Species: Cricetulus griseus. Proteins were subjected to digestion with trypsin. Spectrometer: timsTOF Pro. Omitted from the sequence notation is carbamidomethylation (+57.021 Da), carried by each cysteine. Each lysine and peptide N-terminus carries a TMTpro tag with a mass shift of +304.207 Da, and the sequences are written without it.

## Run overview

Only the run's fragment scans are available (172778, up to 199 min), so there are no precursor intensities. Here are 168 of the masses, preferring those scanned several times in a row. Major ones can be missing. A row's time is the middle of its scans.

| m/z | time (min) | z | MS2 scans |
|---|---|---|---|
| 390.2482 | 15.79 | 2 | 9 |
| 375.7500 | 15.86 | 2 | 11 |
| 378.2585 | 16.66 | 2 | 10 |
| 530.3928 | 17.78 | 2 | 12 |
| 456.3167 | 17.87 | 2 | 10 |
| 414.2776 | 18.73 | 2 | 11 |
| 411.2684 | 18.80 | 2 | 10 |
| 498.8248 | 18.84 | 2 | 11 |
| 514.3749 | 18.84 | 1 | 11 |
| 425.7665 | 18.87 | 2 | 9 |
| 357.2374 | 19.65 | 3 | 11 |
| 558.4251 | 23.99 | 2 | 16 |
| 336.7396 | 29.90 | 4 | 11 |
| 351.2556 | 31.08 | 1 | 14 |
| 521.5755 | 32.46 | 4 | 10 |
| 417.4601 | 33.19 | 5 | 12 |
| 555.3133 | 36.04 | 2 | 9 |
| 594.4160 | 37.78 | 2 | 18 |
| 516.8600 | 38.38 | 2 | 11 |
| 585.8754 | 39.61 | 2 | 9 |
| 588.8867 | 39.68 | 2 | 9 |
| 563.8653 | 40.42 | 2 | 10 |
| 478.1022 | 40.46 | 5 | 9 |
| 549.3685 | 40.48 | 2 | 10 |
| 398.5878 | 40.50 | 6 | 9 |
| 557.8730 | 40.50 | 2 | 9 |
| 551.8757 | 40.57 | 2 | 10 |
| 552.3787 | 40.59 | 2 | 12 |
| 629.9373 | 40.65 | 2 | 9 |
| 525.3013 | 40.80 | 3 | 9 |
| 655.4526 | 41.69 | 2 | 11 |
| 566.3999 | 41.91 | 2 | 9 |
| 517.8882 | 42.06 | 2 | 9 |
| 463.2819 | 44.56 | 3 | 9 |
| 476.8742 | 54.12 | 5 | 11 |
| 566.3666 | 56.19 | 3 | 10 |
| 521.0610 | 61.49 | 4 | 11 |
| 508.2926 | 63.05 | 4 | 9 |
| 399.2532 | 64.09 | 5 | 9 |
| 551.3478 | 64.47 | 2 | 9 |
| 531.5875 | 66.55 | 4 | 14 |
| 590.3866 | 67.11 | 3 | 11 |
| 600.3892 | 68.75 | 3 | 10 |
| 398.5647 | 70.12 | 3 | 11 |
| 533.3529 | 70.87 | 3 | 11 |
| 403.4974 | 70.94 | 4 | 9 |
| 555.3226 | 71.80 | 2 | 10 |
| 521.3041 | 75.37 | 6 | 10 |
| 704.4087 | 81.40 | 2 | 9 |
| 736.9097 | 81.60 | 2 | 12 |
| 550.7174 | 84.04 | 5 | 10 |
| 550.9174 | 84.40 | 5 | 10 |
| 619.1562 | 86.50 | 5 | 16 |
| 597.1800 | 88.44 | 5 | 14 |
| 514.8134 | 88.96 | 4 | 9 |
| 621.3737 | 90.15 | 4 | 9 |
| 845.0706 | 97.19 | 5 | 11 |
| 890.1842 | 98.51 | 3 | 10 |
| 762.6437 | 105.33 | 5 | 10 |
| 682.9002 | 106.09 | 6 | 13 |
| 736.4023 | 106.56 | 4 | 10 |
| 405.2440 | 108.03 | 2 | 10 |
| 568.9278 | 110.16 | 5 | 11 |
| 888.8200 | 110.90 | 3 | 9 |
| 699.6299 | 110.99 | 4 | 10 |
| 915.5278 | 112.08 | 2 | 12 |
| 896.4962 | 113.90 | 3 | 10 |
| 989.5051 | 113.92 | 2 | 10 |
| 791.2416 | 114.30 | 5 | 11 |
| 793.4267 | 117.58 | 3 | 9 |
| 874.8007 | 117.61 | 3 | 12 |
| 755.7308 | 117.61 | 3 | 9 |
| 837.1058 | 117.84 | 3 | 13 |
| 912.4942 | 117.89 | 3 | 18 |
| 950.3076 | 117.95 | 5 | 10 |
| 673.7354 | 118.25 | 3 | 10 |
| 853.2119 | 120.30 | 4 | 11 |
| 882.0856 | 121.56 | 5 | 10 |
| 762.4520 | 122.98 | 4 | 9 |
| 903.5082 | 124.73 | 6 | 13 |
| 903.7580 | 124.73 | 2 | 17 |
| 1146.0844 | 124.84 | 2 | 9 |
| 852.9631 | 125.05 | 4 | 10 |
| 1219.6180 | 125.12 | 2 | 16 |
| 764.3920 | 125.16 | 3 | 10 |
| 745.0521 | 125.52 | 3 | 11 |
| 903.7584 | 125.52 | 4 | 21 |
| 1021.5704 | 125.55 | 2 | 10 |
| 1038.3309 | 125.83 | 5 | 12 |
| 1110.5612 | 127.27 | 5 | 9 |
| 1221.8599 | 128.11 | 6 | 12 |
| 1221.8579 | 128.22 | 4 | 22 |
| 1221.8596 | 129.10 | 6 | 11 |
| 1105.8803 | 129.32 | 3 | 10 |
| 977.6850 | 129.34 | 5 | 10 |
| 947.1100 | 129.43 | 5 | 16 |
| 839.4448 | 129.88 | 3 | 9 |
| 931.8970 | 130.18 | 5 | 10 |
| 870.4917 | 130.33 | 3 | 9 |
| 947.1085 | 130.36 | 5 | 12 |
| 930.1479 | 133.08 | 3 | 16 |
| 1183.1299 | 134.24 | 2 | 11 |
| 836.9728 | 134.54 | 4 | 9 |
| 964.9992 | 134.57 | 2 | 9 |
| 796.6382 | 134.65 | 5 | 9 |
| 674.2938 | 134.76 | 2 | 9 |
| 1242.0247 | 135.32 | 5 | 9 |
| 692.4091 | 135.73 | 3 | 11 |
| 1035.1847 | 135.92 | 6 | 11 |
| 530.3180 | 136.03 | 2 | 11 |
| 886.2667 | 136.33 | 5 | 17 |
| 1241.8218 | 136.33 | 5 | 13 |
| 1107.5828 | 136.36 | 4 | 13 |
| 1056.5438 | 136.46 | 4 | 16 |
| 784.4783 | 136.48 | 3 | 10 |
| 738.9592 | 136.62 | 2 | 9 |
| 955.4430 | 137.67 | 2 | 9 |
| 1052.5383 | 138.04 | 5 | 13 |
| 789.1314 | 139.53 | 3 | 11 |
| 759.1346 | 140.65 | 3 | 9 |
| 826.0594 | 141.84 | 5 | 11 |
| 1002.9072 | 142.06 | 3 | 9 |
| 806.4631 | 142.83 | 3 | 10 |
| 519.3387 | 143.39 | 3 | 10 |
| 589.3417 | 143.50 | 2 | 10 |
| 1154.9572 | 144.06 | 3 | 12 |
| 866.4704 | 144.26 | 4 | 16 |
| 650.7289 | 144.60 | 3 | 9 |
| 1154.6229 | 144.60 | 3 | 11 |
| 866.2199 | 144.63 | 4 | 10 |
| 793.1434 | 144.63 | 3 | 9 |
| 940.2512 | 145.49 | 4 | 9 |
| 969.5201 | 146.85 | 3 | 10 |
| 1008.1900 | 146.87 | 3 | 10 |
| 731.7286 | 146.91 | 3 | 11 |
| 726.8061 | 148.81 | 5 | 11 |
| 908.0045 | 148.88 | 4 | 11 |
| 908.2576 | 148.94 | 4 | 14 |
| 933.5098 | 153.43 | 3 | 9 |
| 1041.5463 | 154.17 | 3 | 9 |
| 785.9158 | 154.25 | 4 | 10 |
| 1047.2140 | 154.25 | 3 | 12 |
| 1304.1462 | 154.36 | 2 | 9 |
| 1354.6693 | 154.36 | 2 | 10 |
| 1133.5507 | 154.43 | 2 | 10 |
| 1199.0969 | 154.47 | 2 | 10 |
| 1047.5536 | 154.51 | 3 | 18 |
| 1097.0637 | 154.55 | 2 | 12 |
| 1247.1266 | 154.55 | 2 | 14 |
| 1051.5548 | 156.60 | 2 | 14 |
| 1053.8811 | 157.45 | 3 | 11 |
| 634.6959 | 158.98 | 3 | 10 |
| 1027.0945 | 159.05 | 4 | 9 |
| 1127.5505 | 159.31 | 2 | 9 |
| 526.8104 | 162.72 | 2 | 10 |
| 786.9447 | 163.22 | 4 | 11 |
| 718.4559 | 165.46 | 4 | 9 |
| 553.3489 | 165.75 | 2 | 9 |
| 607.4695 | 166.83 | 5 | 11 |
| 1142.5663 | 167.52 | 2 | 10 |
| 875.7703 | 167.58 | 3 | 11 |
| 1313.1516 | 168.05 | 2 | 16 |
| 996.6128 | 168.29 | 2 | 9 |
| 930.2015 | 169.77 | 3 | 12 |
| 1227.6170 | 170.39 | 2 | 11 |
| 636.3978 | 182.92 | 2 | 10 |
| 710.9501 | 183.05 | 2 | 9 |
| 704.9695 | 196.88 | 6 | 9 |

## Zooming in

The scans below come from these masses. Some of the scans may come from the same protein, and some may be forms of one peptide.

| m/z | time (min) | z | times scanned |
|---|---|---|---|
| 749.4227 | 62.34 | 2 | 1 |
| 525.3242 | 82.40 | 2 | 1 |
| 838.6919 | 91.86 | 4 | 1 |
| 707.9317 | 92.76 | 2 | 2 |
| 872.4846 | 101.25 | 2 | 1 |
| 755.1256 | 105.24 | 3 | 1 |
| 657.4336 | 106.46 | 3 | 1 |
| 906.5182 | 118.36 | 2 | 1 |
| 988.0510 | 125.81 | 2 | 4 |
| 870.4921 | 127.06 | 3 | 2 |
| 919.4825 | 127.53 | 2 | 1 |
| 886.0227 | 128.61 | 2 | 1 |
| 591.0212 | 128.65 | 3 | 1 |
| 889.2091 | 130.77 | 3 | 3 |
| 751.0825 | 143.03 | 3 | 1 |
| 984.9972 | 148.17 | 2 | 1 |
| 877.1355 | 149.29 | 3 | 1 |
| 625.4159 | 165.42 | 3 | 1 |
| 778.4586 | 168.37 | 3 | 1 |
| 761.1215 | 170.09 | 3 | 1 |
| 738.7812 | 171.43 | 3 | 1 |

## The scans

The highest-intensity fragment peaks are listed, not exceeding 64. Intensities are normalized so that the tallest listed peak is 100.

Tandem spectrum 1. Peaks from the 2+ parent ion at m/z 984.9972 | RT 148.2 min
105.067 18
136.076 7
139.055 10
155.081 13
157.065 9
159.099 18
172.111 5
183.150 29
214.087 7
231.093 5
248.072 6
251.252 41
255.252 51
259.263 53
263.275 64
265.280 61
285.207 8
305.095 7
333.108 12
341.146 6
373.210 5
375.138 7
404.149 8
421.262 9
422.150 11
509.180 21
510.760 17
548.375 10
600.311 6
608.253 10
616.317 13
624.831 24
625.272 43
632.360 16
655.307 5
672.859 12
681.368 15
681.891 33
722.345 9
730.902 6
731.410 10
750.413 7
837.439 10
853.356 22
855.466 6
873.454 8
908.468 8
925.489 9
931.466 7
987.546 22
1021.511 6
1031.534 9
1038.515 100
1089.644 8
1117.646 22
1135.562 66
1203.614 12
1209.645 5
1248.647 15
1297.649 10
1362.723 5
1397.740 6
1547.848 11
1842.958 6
Ranked matches:
1) FSPNSSNPIIVSCGW - 0.99
From: Small ribosomal subunit protein RACK1 (Rack1, A0A8C2MBB0)
Labelled peaks: {"422.150": "y3+", "509.180": "y4+", "608.253": "y5+", "750.413": "b4+", "837.439": "b5+", "931.466": "y8+", "1021.511": "b7-NH3+", "1038.515": "b7+", "1135.562": "b8+", "1248.647": "b9+", "1547.848": "b12+"}

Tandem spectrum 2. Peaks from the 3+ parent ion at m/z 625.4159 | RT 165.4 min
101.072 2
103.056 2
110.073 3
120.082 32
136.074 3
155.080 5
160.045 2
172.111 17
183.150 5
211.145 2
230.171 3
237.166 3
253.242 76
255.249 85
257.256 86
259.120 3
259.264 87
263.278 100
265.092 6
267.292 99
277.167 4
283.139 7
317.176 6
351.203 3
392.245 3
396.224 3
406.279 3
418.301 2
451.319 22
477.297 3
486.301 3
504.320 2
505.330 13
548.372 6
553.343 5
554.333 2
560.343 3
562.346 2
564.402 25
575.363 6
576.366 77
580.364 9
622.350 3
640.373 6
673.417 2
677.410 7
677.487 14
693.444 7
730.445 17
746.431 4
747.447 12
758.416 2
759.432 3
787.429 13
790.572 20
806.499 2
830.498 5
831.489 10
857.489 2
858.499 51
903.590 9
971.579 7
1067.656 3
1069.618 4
Ranked matches:
1) SLAPGQLILILK - 0.99
From: Intersectin-2 isoform X1 (Itsn2, A0A9J7JX91)
Labelled peaks: {"101.072": "imm Q", "283.139": "int. PGQ", "392.245": "b1+", "396.224": "int. PGQL", "451.319": "y1+", "505.330": "b2+", "548.372": "a3+", "564.402": "y2+", "576.366": "b3+", "673.417": "b4+", "677.487": "y3+", "730.445": "b5+", "790.572": "y4+", "830.498": "a6+", "858.499": "b6+", "971.579": "b7+"}

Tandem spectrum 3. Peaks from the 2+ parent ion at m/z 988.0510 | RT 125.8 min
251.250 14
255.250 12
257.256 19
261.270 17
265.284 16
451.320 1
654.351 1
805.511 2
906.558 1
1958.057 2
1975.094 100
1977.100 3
Ranked matches:
1) YWLCAATGPSIK - 0.90
From: Small ribosomal subunit protein RACK1 (Rack1, A0A8C2MBB0)
Labelled peaks: {"451.320": "y1+", "654.351": "b2+", "805.511": "y5+", "906.558": "y6+", "1975.094": "prec+"}

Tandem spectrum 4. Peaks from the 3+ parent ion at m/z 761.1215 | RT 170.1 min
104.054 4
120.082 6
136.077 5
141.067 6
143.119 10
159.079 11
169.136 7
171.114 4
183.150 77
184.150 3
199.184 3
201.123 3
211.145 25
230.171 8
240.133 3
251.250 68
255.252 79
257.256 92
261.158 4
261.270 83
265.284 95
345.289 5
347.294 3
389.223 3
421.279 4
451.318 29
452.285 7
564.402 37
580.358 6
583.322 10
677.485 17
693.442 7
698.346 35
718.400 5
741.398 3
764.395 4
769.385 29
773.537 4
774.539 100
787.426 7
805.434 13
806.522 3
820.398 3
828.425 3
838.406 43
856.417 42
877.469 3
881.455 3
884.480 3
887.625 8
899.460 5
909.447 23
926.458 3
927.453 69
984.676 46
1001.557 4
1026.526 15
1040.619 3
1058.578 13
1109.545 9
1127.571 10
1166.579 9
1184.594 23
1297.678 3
Ranked matches:
1) FMDASAVTGIPLPLIK - 0.99
From: Cyclin-dependent kinase 2 (CDK2, O55076)
Labelled peaks: {"104.054": "imm M", "120.082": "imm F", "143.119": "int. AV-CO", "171.114": "int. AV", "183.150": "int. IP-CO", "201.123": "int. VT", "211.145": "int. IP", "421.279": "int. IPLP", "451.318": "y1+", "452.285": "b1+", "564.402": "y2+", "583.322": "b2+", "677.485": "y3+", "698.346": "b3+", "769.385": "b4+", "774.539": "y4+", "828.425": "a5+", "838.406": "b5-H2O+", "856.417": "b5+", "887.625": "y5+", "899.460": "a6+", "909.447": "b6-H2O+", "927.453": "b6+", "984.676": "y6+", "1026.526": "b7+", "1127.571": "b8+", "1166.579": "b9-H2O+", "1184.594": "b9+", "1297.678": "b10+"}

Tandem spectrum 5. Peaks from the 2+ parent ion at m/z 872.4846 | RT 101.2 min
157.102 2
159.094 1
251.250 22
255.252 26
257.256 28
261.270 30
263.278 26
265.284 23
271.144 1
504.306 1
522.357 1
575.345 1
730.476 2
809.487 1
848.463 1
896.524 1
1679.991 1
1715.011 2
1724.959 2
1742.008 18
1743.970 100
Ranked matches:
1) AQALCSWTAK - 0.90
From: Intersectin-2 isoform X1 (Itsn2, A0A9J7JX91)
Labelled peaks: {"159.094": "imm W", "504.306": "b2+", "522.357": "y2+", "575.345": "b3+", "809.487": "y4+", "848.463": "b5+", "896.524": "y5+", "1743.970": "prec+"}

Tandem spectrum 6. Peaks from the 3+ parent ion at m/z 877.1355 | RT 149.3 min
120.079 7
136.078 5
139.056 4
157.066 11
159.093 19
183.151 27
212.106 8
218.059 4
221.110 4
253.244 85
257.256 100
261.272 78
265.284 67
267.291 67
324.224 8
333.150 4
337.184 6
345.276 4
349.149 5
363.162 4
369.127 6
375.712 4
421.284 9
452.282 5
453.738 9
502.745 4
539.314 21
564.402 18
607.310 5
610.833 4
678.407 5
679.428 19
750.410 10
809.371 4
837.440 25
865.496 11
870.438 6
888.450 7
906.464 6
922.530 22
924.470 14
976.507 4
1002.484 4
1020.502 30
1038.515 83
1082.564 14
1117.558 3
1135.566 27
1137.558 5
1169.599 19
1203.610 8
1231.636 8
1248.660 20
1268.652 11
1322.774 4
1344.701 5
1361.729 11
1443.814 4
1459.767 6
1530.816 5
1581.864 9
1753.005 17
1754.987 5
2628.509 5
Compared with scan 1, this peptide measures about 660.40 Da heavier. Shared peaks include scan 1's b4+, b5+, b7+, b8+ and b9+. Shifted by that mass: that scan's y3+ to 1082.564 (y6+ here), y4+ to 1169.599 (y7+ here), y5+ to 1268.652 (y8+ here).
Ranked matches:
1) FSPNSSNPIIVSCGWDKL - 0.99
From: Small ribosomal subunit protein RACK1 (Rack1, A0A8C2MBB0)
Labelled peaks: {"120.079": "imm F", "159.093": "imm W", "452.282": "b1+", "539.314": "b2+", "564.402": "y2+", "679.428": "y3+", "750.410": "b4+", "837.440": "b5+", "906.464": "b6-H2O+", "922.530": "y5+", "924.470": "b6+", "1020.502": "b7-H2O+", "1038.515": "b7+", "1082.564": "y6+", "1117.558": "b8-H2O+", "1135.566": "b8+", "1169.599": "y7+", "1231.636": "b9-NH3+", "1248.660": "b9+", "1268.652": "y8+", "1344.701": "b10-NH3+", "1361.729": "b10+", "1530.816": "b12-NH3+"}

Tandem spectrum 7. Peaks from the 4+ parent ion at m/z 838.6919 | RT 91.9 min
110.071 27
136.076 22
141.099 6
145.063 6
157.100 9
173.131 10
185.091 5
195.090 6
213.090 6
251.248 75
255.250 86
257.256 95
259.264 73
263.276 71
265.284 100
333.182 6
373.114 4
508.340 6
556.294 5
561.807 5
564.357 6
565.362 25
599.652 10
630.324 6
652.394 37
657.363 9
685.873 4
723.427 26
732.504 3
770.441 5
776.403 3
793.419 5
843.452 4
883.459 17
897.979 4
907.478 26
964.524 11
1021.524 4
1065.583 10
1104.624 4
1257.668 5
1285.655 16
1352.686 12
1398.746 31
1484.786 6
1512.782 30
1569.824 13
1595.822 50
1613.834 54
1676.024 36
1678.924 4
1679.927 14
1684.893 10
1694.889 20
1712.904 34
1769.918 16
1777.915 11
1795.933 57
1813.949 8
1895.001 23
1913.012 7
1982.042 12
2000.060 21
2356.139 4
Ranked matches:
1) TNHIGHTGYLNTVTVSPDGSLCASGGK - 0.99
From: Small ribosomal subunit protein RACK1 (Rack1, A0A8C2MBB0)
Labelled peaks: {"110.071": "imm H", "136.076": "imm Y", "185.091": "int. SP", "508.340": "y2+", "561.807": "b8++", "565.362": "y3+", "652.394": "y4+", "657.363": "b3+", "723.427": "y5+", "770.441": "b4+", "883.459": "y6+", "907.478": "b14++", "964.524": "b6+", "1065.583": "b7+", "1257.668": "a9+", "1285.655": "b9+", "1352.686": "y11+", "1398.746": "b10+", "1484.786": "a11+", "1512.782": "b11+", "1595.822": "b12-H2O+", "1613.834": "b12+", "1694.889": "b13-H2O+", "1712.904": "b13+", "1795.933": "b14-H2O+", "1813.949": "b14+", "1895.001": "b15-H2O+", "1913.012": "b15+", "1982.042": "b16-H2O+", "2000.060": "b16+"}

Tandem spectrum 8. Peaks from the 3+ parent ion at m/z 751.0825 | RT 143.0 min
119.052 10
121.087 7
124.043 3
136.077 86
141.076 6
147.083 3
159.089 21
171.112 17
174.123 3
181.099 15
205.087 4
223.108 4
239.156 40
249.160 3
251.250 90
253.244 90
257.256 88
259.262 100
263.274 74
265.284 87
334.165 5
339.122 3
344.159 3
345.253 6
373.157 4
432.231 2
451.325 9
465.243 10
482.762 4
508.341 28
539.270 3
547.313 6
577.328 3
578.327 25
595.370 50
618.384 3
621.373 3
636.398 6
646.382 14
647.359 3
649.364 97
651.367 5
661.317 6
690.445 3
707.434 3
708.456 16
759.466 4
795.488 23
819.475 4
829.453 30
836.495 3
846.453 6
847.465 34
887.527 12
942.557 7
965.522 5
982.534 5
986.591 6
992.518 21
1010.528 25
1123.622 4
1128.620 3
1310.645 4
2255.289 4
Ranked matches:
1) CLAPTYLGEFSLSGK - 0.99
From: Deoxyhypusine synthase (Dhps, G3HCV7)
Labelled peaks: {"136.077": "imm Y", "465.243": "b1+", "508.341": "y2+", "578.327": "b2+", "595.370": "y3+", "621.373": "a3+", "649.364": "b3+", "661.317": "int. PTYLGE", "690.445": "y4-H2O+", "708.456": "y4+", "795.488": "y5+", "819.475": "a5+", "829.453": "b5-H2O+", "847.465": "b5+", "942.557": "y6+", "982.534": "a6+", "992.518": "b6-H2O+", "1010.528": "b6+", "1123.622": "b7+", "1128.620": "y8+"}

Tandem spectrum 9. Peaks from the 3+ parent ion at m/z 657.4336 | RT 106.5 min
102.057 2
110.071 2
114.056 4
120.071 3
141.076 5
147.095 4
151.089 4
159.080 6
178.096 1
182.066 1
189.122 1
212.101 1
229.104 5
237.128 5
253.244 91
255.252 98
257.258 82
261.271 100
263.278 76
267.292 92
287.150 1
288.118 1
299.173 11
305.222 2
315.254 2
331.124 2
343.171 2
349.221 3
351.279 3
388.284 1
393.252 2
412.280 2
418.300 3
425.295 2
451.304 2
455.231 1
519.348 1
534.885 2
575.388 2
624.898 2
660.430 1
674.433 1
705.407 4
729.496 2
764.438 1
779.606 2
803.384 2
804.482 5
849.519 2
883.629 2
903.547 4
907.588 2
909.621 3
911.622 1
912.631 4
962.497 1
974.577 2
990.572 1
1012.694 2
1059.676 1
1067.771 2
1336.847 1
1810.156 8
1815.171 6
Ranked matches:
1) LTGEVVALKK - 0.90
From: Cyclin-dependent kinase 2 (CDK2, O55076)
Labelled peaks: {"418.300": "b1+", "519.348": "b2+", "575.388": "y5-NH3++", "705.407": "b4+", "804.482": "b5+", "883.629": "y2+", "903.547": "b6+", "974.577": "b7+"}

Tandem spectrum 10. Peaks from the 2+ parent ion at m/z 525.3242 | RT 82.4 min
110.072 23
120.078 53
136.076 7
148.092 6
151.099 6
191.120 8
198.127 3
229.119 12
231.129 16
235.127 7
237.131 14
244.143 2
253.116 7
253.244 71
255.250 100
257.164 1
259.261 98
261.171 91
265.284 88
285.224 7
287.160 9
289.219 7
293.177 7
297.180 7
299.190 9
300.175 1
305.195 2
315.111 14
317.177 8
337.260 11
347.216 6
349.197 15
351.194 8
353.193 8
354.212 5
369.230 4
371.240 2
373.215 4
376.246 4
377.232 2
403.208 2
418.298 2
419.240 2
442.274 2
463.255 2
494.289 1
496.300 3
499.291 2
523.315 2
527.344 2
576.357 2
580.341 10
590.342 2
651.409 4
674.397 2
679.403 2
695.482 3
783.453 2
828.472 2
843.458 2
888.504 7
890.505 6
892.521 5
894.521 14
Ranked matches:
1) AFGVPVR - 0.85
From: Cyclin-dependent kinase 2 (CDK2, O55076)
Labelled peaks: {"120.078": "imm F", "257.164": "y2-NH3+", "354.212": "y3-NH3+", "371.240": "y3+", "376.246": "b1+", "523.315": "b2+", "580.341": "b3+", "651.409": "a4+", "674.397": "y6+", "679.403": "b4+"}

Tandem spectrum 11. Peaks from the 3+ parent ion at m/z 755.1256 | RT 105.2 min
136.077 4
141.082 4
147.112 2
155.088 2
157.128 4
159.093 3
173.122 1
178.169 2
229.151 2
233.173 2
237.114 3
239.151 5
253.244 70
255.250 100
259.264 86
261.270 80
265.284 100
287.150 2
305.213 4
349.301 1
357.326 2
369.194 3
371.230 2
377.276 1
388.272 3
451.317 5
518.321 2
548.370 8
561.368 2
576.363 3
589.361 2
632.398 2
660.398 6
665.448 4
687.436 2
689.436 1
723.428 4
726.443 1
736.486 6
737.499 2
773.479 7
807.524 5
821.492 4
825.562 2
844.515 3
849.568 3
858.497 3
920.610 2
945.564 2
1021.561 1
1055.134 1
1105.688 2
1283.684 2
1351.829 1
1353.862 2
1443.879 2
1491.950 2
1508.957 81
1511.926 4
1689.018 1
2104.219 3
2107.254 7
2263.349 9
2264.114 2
Ranked matches:
1) TGIFPSNYVKPK - 0.90
From: Intersectin-2 isoform X1 (Itsn2, A0A9J7JX91)
Labelled peaks: {"136.077": "imm Y", "305.213": "tag ion", "451.317": "y1+", "548.370": "y2+", "576.363": "b3+", "723.428": "b4+", "858.497": "b10++", "1021.561": "b7+", "1283.684": "b9+", "1443.879": "y7+", "2263.349": "prec+"}

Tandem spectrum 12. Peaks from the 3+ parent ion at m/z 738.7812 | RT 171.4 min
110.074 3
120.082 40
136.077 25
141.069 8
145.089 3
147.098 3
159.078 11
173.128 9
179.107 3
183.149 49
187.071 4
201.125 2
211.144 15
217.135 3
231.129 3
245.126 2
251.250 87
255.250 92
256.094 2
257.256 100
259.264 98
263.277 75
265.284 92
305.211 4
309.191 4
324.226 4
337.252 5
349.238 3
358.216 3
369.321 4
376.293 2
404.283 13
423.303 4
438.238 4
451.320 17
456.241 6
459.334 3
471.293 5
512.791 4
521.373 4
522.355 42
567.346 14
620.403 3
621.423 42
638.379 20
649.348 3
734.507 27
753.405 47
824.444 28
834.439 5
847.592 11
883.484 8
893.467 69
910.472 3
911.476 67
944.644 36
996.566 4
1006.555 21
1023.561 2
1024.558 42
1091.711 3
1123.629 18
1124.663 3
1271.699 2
Ranked matches:
1) VYADASLVFPLLVAK - 0.99
From: Deoxyhypusine synthase (Dhps, G3HCV7)
Labelled peaks: {"120.082": "imm F", "136.077": "imm Y", "183.149": "int. PL-CO", "187.071": "int. AD", "211.144": "int. PL", "217.135": "int. FP-CO", "245.126": "int. FP", "305.211": "tag ion", "324.226": "int. PLL", "404.283": "b1+", "451.320": "y1+", "471.293": "int. FPLL", "522.355": "y2+", "567.346": "b2+", "621.423": "y3+", "638.379": "b3+", "734.507": "y4+", "753.405": "b4+", "824.444": "b5+", "847.592": "y5+", "883.484": "a6+", "893.467": "b6-H2O+", "911.476": "b6+", "944.644": "y6+", "996.566": "a7+", "1006.555": "b7-H2O+", "1024.558": "b7+", "1091.711": "y7+", "1123.629": "b8+"}

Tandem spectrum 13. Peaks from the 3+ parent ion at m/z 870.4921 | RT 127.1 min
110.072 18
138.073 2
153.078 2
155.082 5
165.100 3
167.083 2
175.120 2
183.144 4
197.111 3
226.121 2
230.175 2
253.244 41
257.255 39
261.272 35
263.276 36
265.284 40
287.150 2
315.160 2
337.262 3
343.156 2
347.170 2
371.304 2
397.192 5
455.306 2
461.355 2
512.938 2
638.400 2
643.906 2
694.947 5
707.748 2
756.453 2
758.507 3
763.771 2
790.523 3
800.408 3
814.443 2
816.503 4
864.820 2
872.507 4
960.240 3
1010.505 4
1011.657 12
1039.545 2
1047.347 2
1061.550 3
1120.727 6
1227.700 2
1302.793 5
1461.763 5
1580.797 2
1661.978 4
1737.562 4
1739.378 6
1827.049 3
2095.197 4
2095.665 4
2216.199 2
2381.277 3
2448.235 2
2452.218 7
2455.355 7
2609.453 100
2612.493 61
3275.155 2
Ranked matches:
1) IINLGPVHPGPLSPEPQPMGVR - 0.90
From: Phosphatidylinositol-4,5-bisphosphate 4-phosphatase (Pip4p1, A0A8C2QKD5)
Labelled peaks: {"110.072": "imm H", "175.120": "y1+", "758.507": "b4+", "864.820": "prec-NH3+++", "1010.505": "y9+", "1011.657": "b7+", "1302.793": "b10+", "1461.763": "y14+", "1580.797": "y15-H2O+", "2609.453": "prec+"}

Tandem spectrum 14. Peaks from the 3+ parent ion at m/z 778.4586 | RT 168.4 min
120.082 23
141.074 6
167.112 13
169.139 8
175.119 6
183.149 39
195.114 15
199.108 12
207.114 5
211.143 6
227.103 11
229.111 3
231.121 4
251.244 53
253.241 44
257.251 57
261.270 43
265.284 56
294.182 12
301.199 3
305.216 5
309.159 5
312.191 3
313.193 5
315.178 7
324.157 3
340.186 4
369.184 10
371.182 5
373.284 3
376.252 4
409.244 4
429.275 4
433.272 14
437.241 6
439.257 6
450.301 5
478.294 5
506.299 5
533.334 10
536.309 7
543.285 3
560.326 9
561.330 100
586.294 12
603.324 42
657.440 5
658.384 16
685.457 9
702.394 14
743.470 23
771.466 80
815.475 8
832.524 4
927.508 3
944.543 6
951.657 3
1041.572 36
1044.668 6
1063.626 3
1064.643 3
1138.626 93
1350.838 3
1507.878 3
Ranked matches:
1) AGQPLPLTLPPELVPPSFR - 0.99
From: Intersectin-2 isoform X1 (Itsn2, A0A9J7JX91)
Labelled peaks: {"120.082": "imm F", "175.119": "y1+", "183.149": "int. PL-CO", "195.114": "int. PP", "199.108": "int. PE-CO", "211.143": "int. PL", "227.103": "int. PE", "294.182": "int. VPP", "305.216": "tag ion", "312.191": "int. PLT", "324.157": "int. PPE", "340.186": "int. PEL", "376.252": "b1+", "409.244": "int. TLPP", "433.272": "b2+", "437.241": "int. LPPE", "439.257": "int. PELV", "533.334": "a3+", "536.309": "int. PPELV", "561.330": "b3+", "586.294": "y5-NH3+", "603.324": "y5+", "658.384": "b4+", "702.394": "y6+", "743.470": "a5+", "771.466": "b5+", "815.475": "y7+", "1041.572": "y9+", "1064.643": "b8-H2O+", "1138.626": "y10+"}

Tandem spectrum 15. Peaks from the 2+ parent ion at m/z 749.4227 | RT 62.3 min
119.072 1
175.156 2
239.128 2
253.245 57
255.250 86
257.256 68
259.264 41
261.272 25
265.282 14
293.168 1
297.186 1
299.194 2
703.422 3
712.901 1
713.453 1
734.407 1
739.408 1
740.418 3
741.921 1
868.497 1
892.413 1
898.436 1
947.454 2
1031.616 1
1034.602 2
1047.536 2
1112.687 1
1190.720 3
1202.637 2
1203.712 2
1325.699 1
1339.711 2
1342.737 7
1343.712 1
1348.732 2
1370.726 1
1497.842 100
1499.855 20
Ranked matches: unassigned

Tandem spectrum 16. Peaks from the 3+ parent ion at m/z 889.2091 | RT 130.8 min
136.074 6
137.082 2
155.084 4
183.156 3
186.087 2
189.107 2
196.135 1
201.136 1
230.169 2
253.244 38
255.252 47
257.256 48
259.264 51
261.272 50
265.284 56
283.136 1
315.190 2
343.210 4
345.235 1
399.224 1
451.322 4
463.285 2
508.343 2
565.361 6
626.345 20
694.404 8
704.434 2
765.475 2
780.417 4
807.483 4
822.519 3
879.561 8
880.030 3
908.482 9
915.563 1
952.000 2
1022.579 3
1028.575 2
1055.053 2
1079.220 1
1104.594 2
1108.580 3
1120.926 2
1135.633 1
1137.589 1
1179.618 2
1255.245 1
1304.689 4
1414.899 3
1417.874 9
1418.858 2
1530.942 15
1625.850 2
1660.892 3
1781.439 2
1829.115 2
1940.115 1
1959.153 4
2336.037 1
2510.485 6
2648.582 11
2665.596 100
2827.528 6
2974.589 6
Ranked matches:
1) DLKPQNLLINAEGSIK - 0.90
From: Cyclin-dependent kinase 2 (CDK2, O55076)
Labelled peaks: {"451.322": "y1+", "822.519": "b9++", "1022.579": "y7+", "1417.874": "b7+", "1530.942": "b8+", "1829.115": "b11+", "1940.115": "b12-H2O+", "2665.596": "prec+"}

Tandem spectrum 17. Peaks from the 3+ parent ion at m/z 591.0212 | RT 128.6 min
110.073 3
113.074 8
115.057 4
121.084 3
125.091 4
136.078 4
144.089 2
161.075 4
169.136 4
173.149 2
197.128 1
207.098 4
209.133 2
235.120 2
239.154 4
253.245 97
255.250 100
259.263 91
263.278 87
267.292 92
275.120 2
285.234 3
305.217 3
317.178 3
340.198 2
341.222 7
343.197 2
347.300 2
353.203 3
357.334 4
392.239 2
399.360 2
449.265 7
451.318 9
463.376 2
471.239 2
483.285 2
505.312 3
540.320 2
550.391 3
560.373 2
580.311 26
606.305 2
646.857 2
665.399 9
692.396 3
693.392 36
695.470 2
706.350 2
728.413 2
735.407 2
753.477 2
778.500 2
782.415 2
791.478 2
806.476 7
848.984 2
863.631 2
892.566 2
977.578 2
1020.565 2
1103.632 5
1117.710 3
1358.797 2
Ranked matches:
1) SGMIILGGGMVK - 0.90
From: Deoxyhypusine synthase (Dhps, G3HCV7)
Labelled peaks: {"305.217": "tag ion", "341.222": "y3++", "392.239": "b1+", "449.265": "b2+", "451.318": "y1+", "483.285": "y7++", "550.391": "y2+", "580.311": "b3+", "665.399": "a4+", "693.392": "b4+", "806.476": "b5+"}

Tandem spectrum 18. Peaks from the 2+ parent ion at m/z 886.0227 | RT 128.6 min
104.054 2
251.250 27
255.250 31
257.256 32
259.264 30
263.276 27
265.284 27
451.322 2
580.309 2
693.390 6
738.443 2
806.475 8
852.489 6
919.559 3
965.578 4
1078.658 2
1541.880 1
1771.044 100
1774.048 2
The same neutral mass as scan 17, in a different charge state and at about the same time. The peaks in common include scan 17's b3+, b4+, b5+ and y1+.
Ranked matches:
1) SGMIILGGGMVK - 0.90
From: Deoxyhypusine synthase (Dhps, G3HCV7)
Labelled peaks: {"104.054": "imm M", "451.322": "y1+", "580.309": "b3+", "693.390": "b4+", "738.443": "y4+", "806.475": "b5+", "852.489": "y6+", "919.559": "b6+", "965.578": "y7+", "1078.658": "y8+", "1771.044": "prec+"}

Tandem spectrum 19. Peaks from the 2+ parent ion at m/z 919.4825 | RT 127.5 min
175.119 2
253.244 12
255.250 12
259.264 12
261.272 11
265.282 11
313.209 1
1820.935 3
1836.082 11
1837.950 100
Ranked matches:
1) GGDIINALCFSPNR - 0.60
From: Small ribosomal subunit protein RACK1 (Rack1, A0A8C2MBB0), if the peptide is right
Labelled peaks: {"175.119": "y1+", "1837.950": "prec+"}

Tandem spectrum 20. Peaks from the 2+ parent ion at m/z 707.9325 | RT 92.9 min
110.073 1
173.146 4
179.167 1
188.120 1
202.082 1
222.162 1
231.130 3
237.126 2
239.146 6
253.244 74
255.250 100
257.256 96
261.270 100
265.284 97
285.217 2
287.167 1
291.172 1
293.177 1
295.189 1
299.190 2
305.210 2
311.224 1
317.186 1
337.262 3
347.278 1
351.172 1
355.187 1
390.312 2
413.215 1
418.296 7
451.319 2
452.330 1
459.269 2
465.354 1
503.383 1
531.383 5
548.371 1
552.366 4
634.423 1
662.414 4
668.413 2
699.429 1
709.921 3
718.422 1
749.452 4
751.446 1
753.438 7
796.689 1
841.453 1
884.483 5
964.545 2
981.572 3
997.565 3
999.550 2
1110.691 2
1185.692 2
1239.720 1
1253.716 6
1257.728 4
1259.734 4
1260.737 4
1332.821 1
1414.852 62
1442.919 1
Ranked matches:
1) LIMSNTK - 0.75
2) LLMSNTK - 0.15
From: Intersectin-2 isoform X1 (Itsn2, A0A9J7JX91)
Labelled peaks (best match): {"418.296": "b1+", "451.319": "y1+", "503.383": "a2+", "531.383": "b2+", "552.366": "y2+", "634.423": "a3+", "662.414": "b3+", "749.452": "b4+", "753.438": "y4+", "884.483": "y5+", "964.545": "b6+", "997.565": "y6+", "1414.852": "prec+"}

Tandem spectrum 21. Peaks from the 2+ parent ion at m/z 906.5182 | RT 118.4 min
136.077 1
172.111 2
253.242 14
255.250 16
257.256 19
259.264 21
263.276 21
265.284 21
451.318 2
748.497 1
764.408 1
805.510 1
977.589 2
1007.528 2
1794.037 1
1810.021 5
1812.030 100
Ranked matches:
1) WLCAATGPSIK - 0.90
From: Small ribosomal subunit protein RACK1 (Rack1, A0A8C2MBB0)
Labelled peaks: {"451.318": "y1+", "748.497": "y4+", "764.408": "b3+", "805.510": "y5+", "977.589": "y7+", "1007.528": "b6+", "1812.030": "prec+"}

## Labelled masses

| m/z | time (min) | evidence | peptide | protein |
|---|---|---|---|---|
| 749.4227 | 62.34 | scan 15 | not assigned | - |
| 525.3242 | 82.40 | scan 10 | AFGVPVR | CDK2 |
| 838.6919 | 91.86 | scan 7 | TNHIGHTGYLNTVTVSPDGSLCASGGK | Rack1 |
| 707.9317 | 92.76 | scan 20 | LIMSNTK (I or L uncertain) | Itsn2 |
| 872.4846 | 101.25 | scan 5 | AQALCSWTAK | Itsn2 |
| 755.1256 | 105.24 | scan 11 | TGIFPSNYVKPK | Itsn2 |
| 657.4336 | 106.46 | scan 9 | LTGEVVALKK | CDK2 |
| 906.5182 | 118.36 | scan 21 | WLCAATGPSIK | Rack1 |
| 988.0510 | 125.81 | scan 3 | YWLCAATGPSIK | Rack1 |
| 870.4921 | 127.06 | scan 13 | IINLGPVHPGPLSPEPQPMGVR | Pip4p1 |
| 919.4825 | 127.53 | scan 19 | GGDIINALCFSPNR (uncertain) | Rack1, if the peptide is right |
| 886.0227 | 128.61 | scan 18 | SGMIILGGGMVK | Dhps |
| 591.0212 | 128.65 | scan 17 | SGMIILGGGMVK | Dhps |
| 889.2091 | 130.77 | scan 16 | DLKPQNLLINAEGSIK | CDK2 |
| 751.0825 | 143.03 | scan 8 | CLAPTYLGEFSLSGK | Dhps |
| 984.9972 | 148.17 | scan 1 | FSPNSSNPIIVSCGW | Rack1 |
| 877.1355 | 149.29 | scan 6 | FSPNSSNPIIVSCGWDKL | Rack1 |
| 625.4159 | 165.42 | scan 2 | SLAPGQLILILK | Itsn2 |
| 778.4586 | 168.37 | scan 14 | AGQPLPLTLPPELVPPSFR | Itsn2 |
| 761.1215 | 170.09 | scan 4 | FMDASAVTGIPLPLIK | CDK2 |
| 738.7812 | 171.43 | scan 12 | VYADASLVFPLLVAK | Dhps |

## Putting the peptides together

- Scans 1, 3, 6, 7 and 21: 5 peptides of Small ribosomal subunit protein RACK1 (Rack1, A0A8C2MBB0). These scans cover residues 156-173, 186-212 and 246-257 of its 317 residues. Scan 19 may belong here too.
- Scans 2, 5, 11, 14 and 20: 5 peptides of Intersectin-2 isoform X1 (Itsn2, A0A9J7JX91). These scans cover residues 315-333, 866-875, 989-1000, 1036-1047 and 1223-1229 of its 1660 residues.
- Scans 4, 9, 10 and 16: 4 peptides of Cyclin-dependent kinase 2 (CDK2, O55076). These scans cover residues 25-34, 90-105, 127-142 and 151-157 of its 298 residues.
- Scans 8, 12, 17 and 18: 3 peptides of Deoxyhypusine synthase (Dhps, G3HCV7). These scans cover residues 142-156, 276-287 and 339-353 of its 369 residues.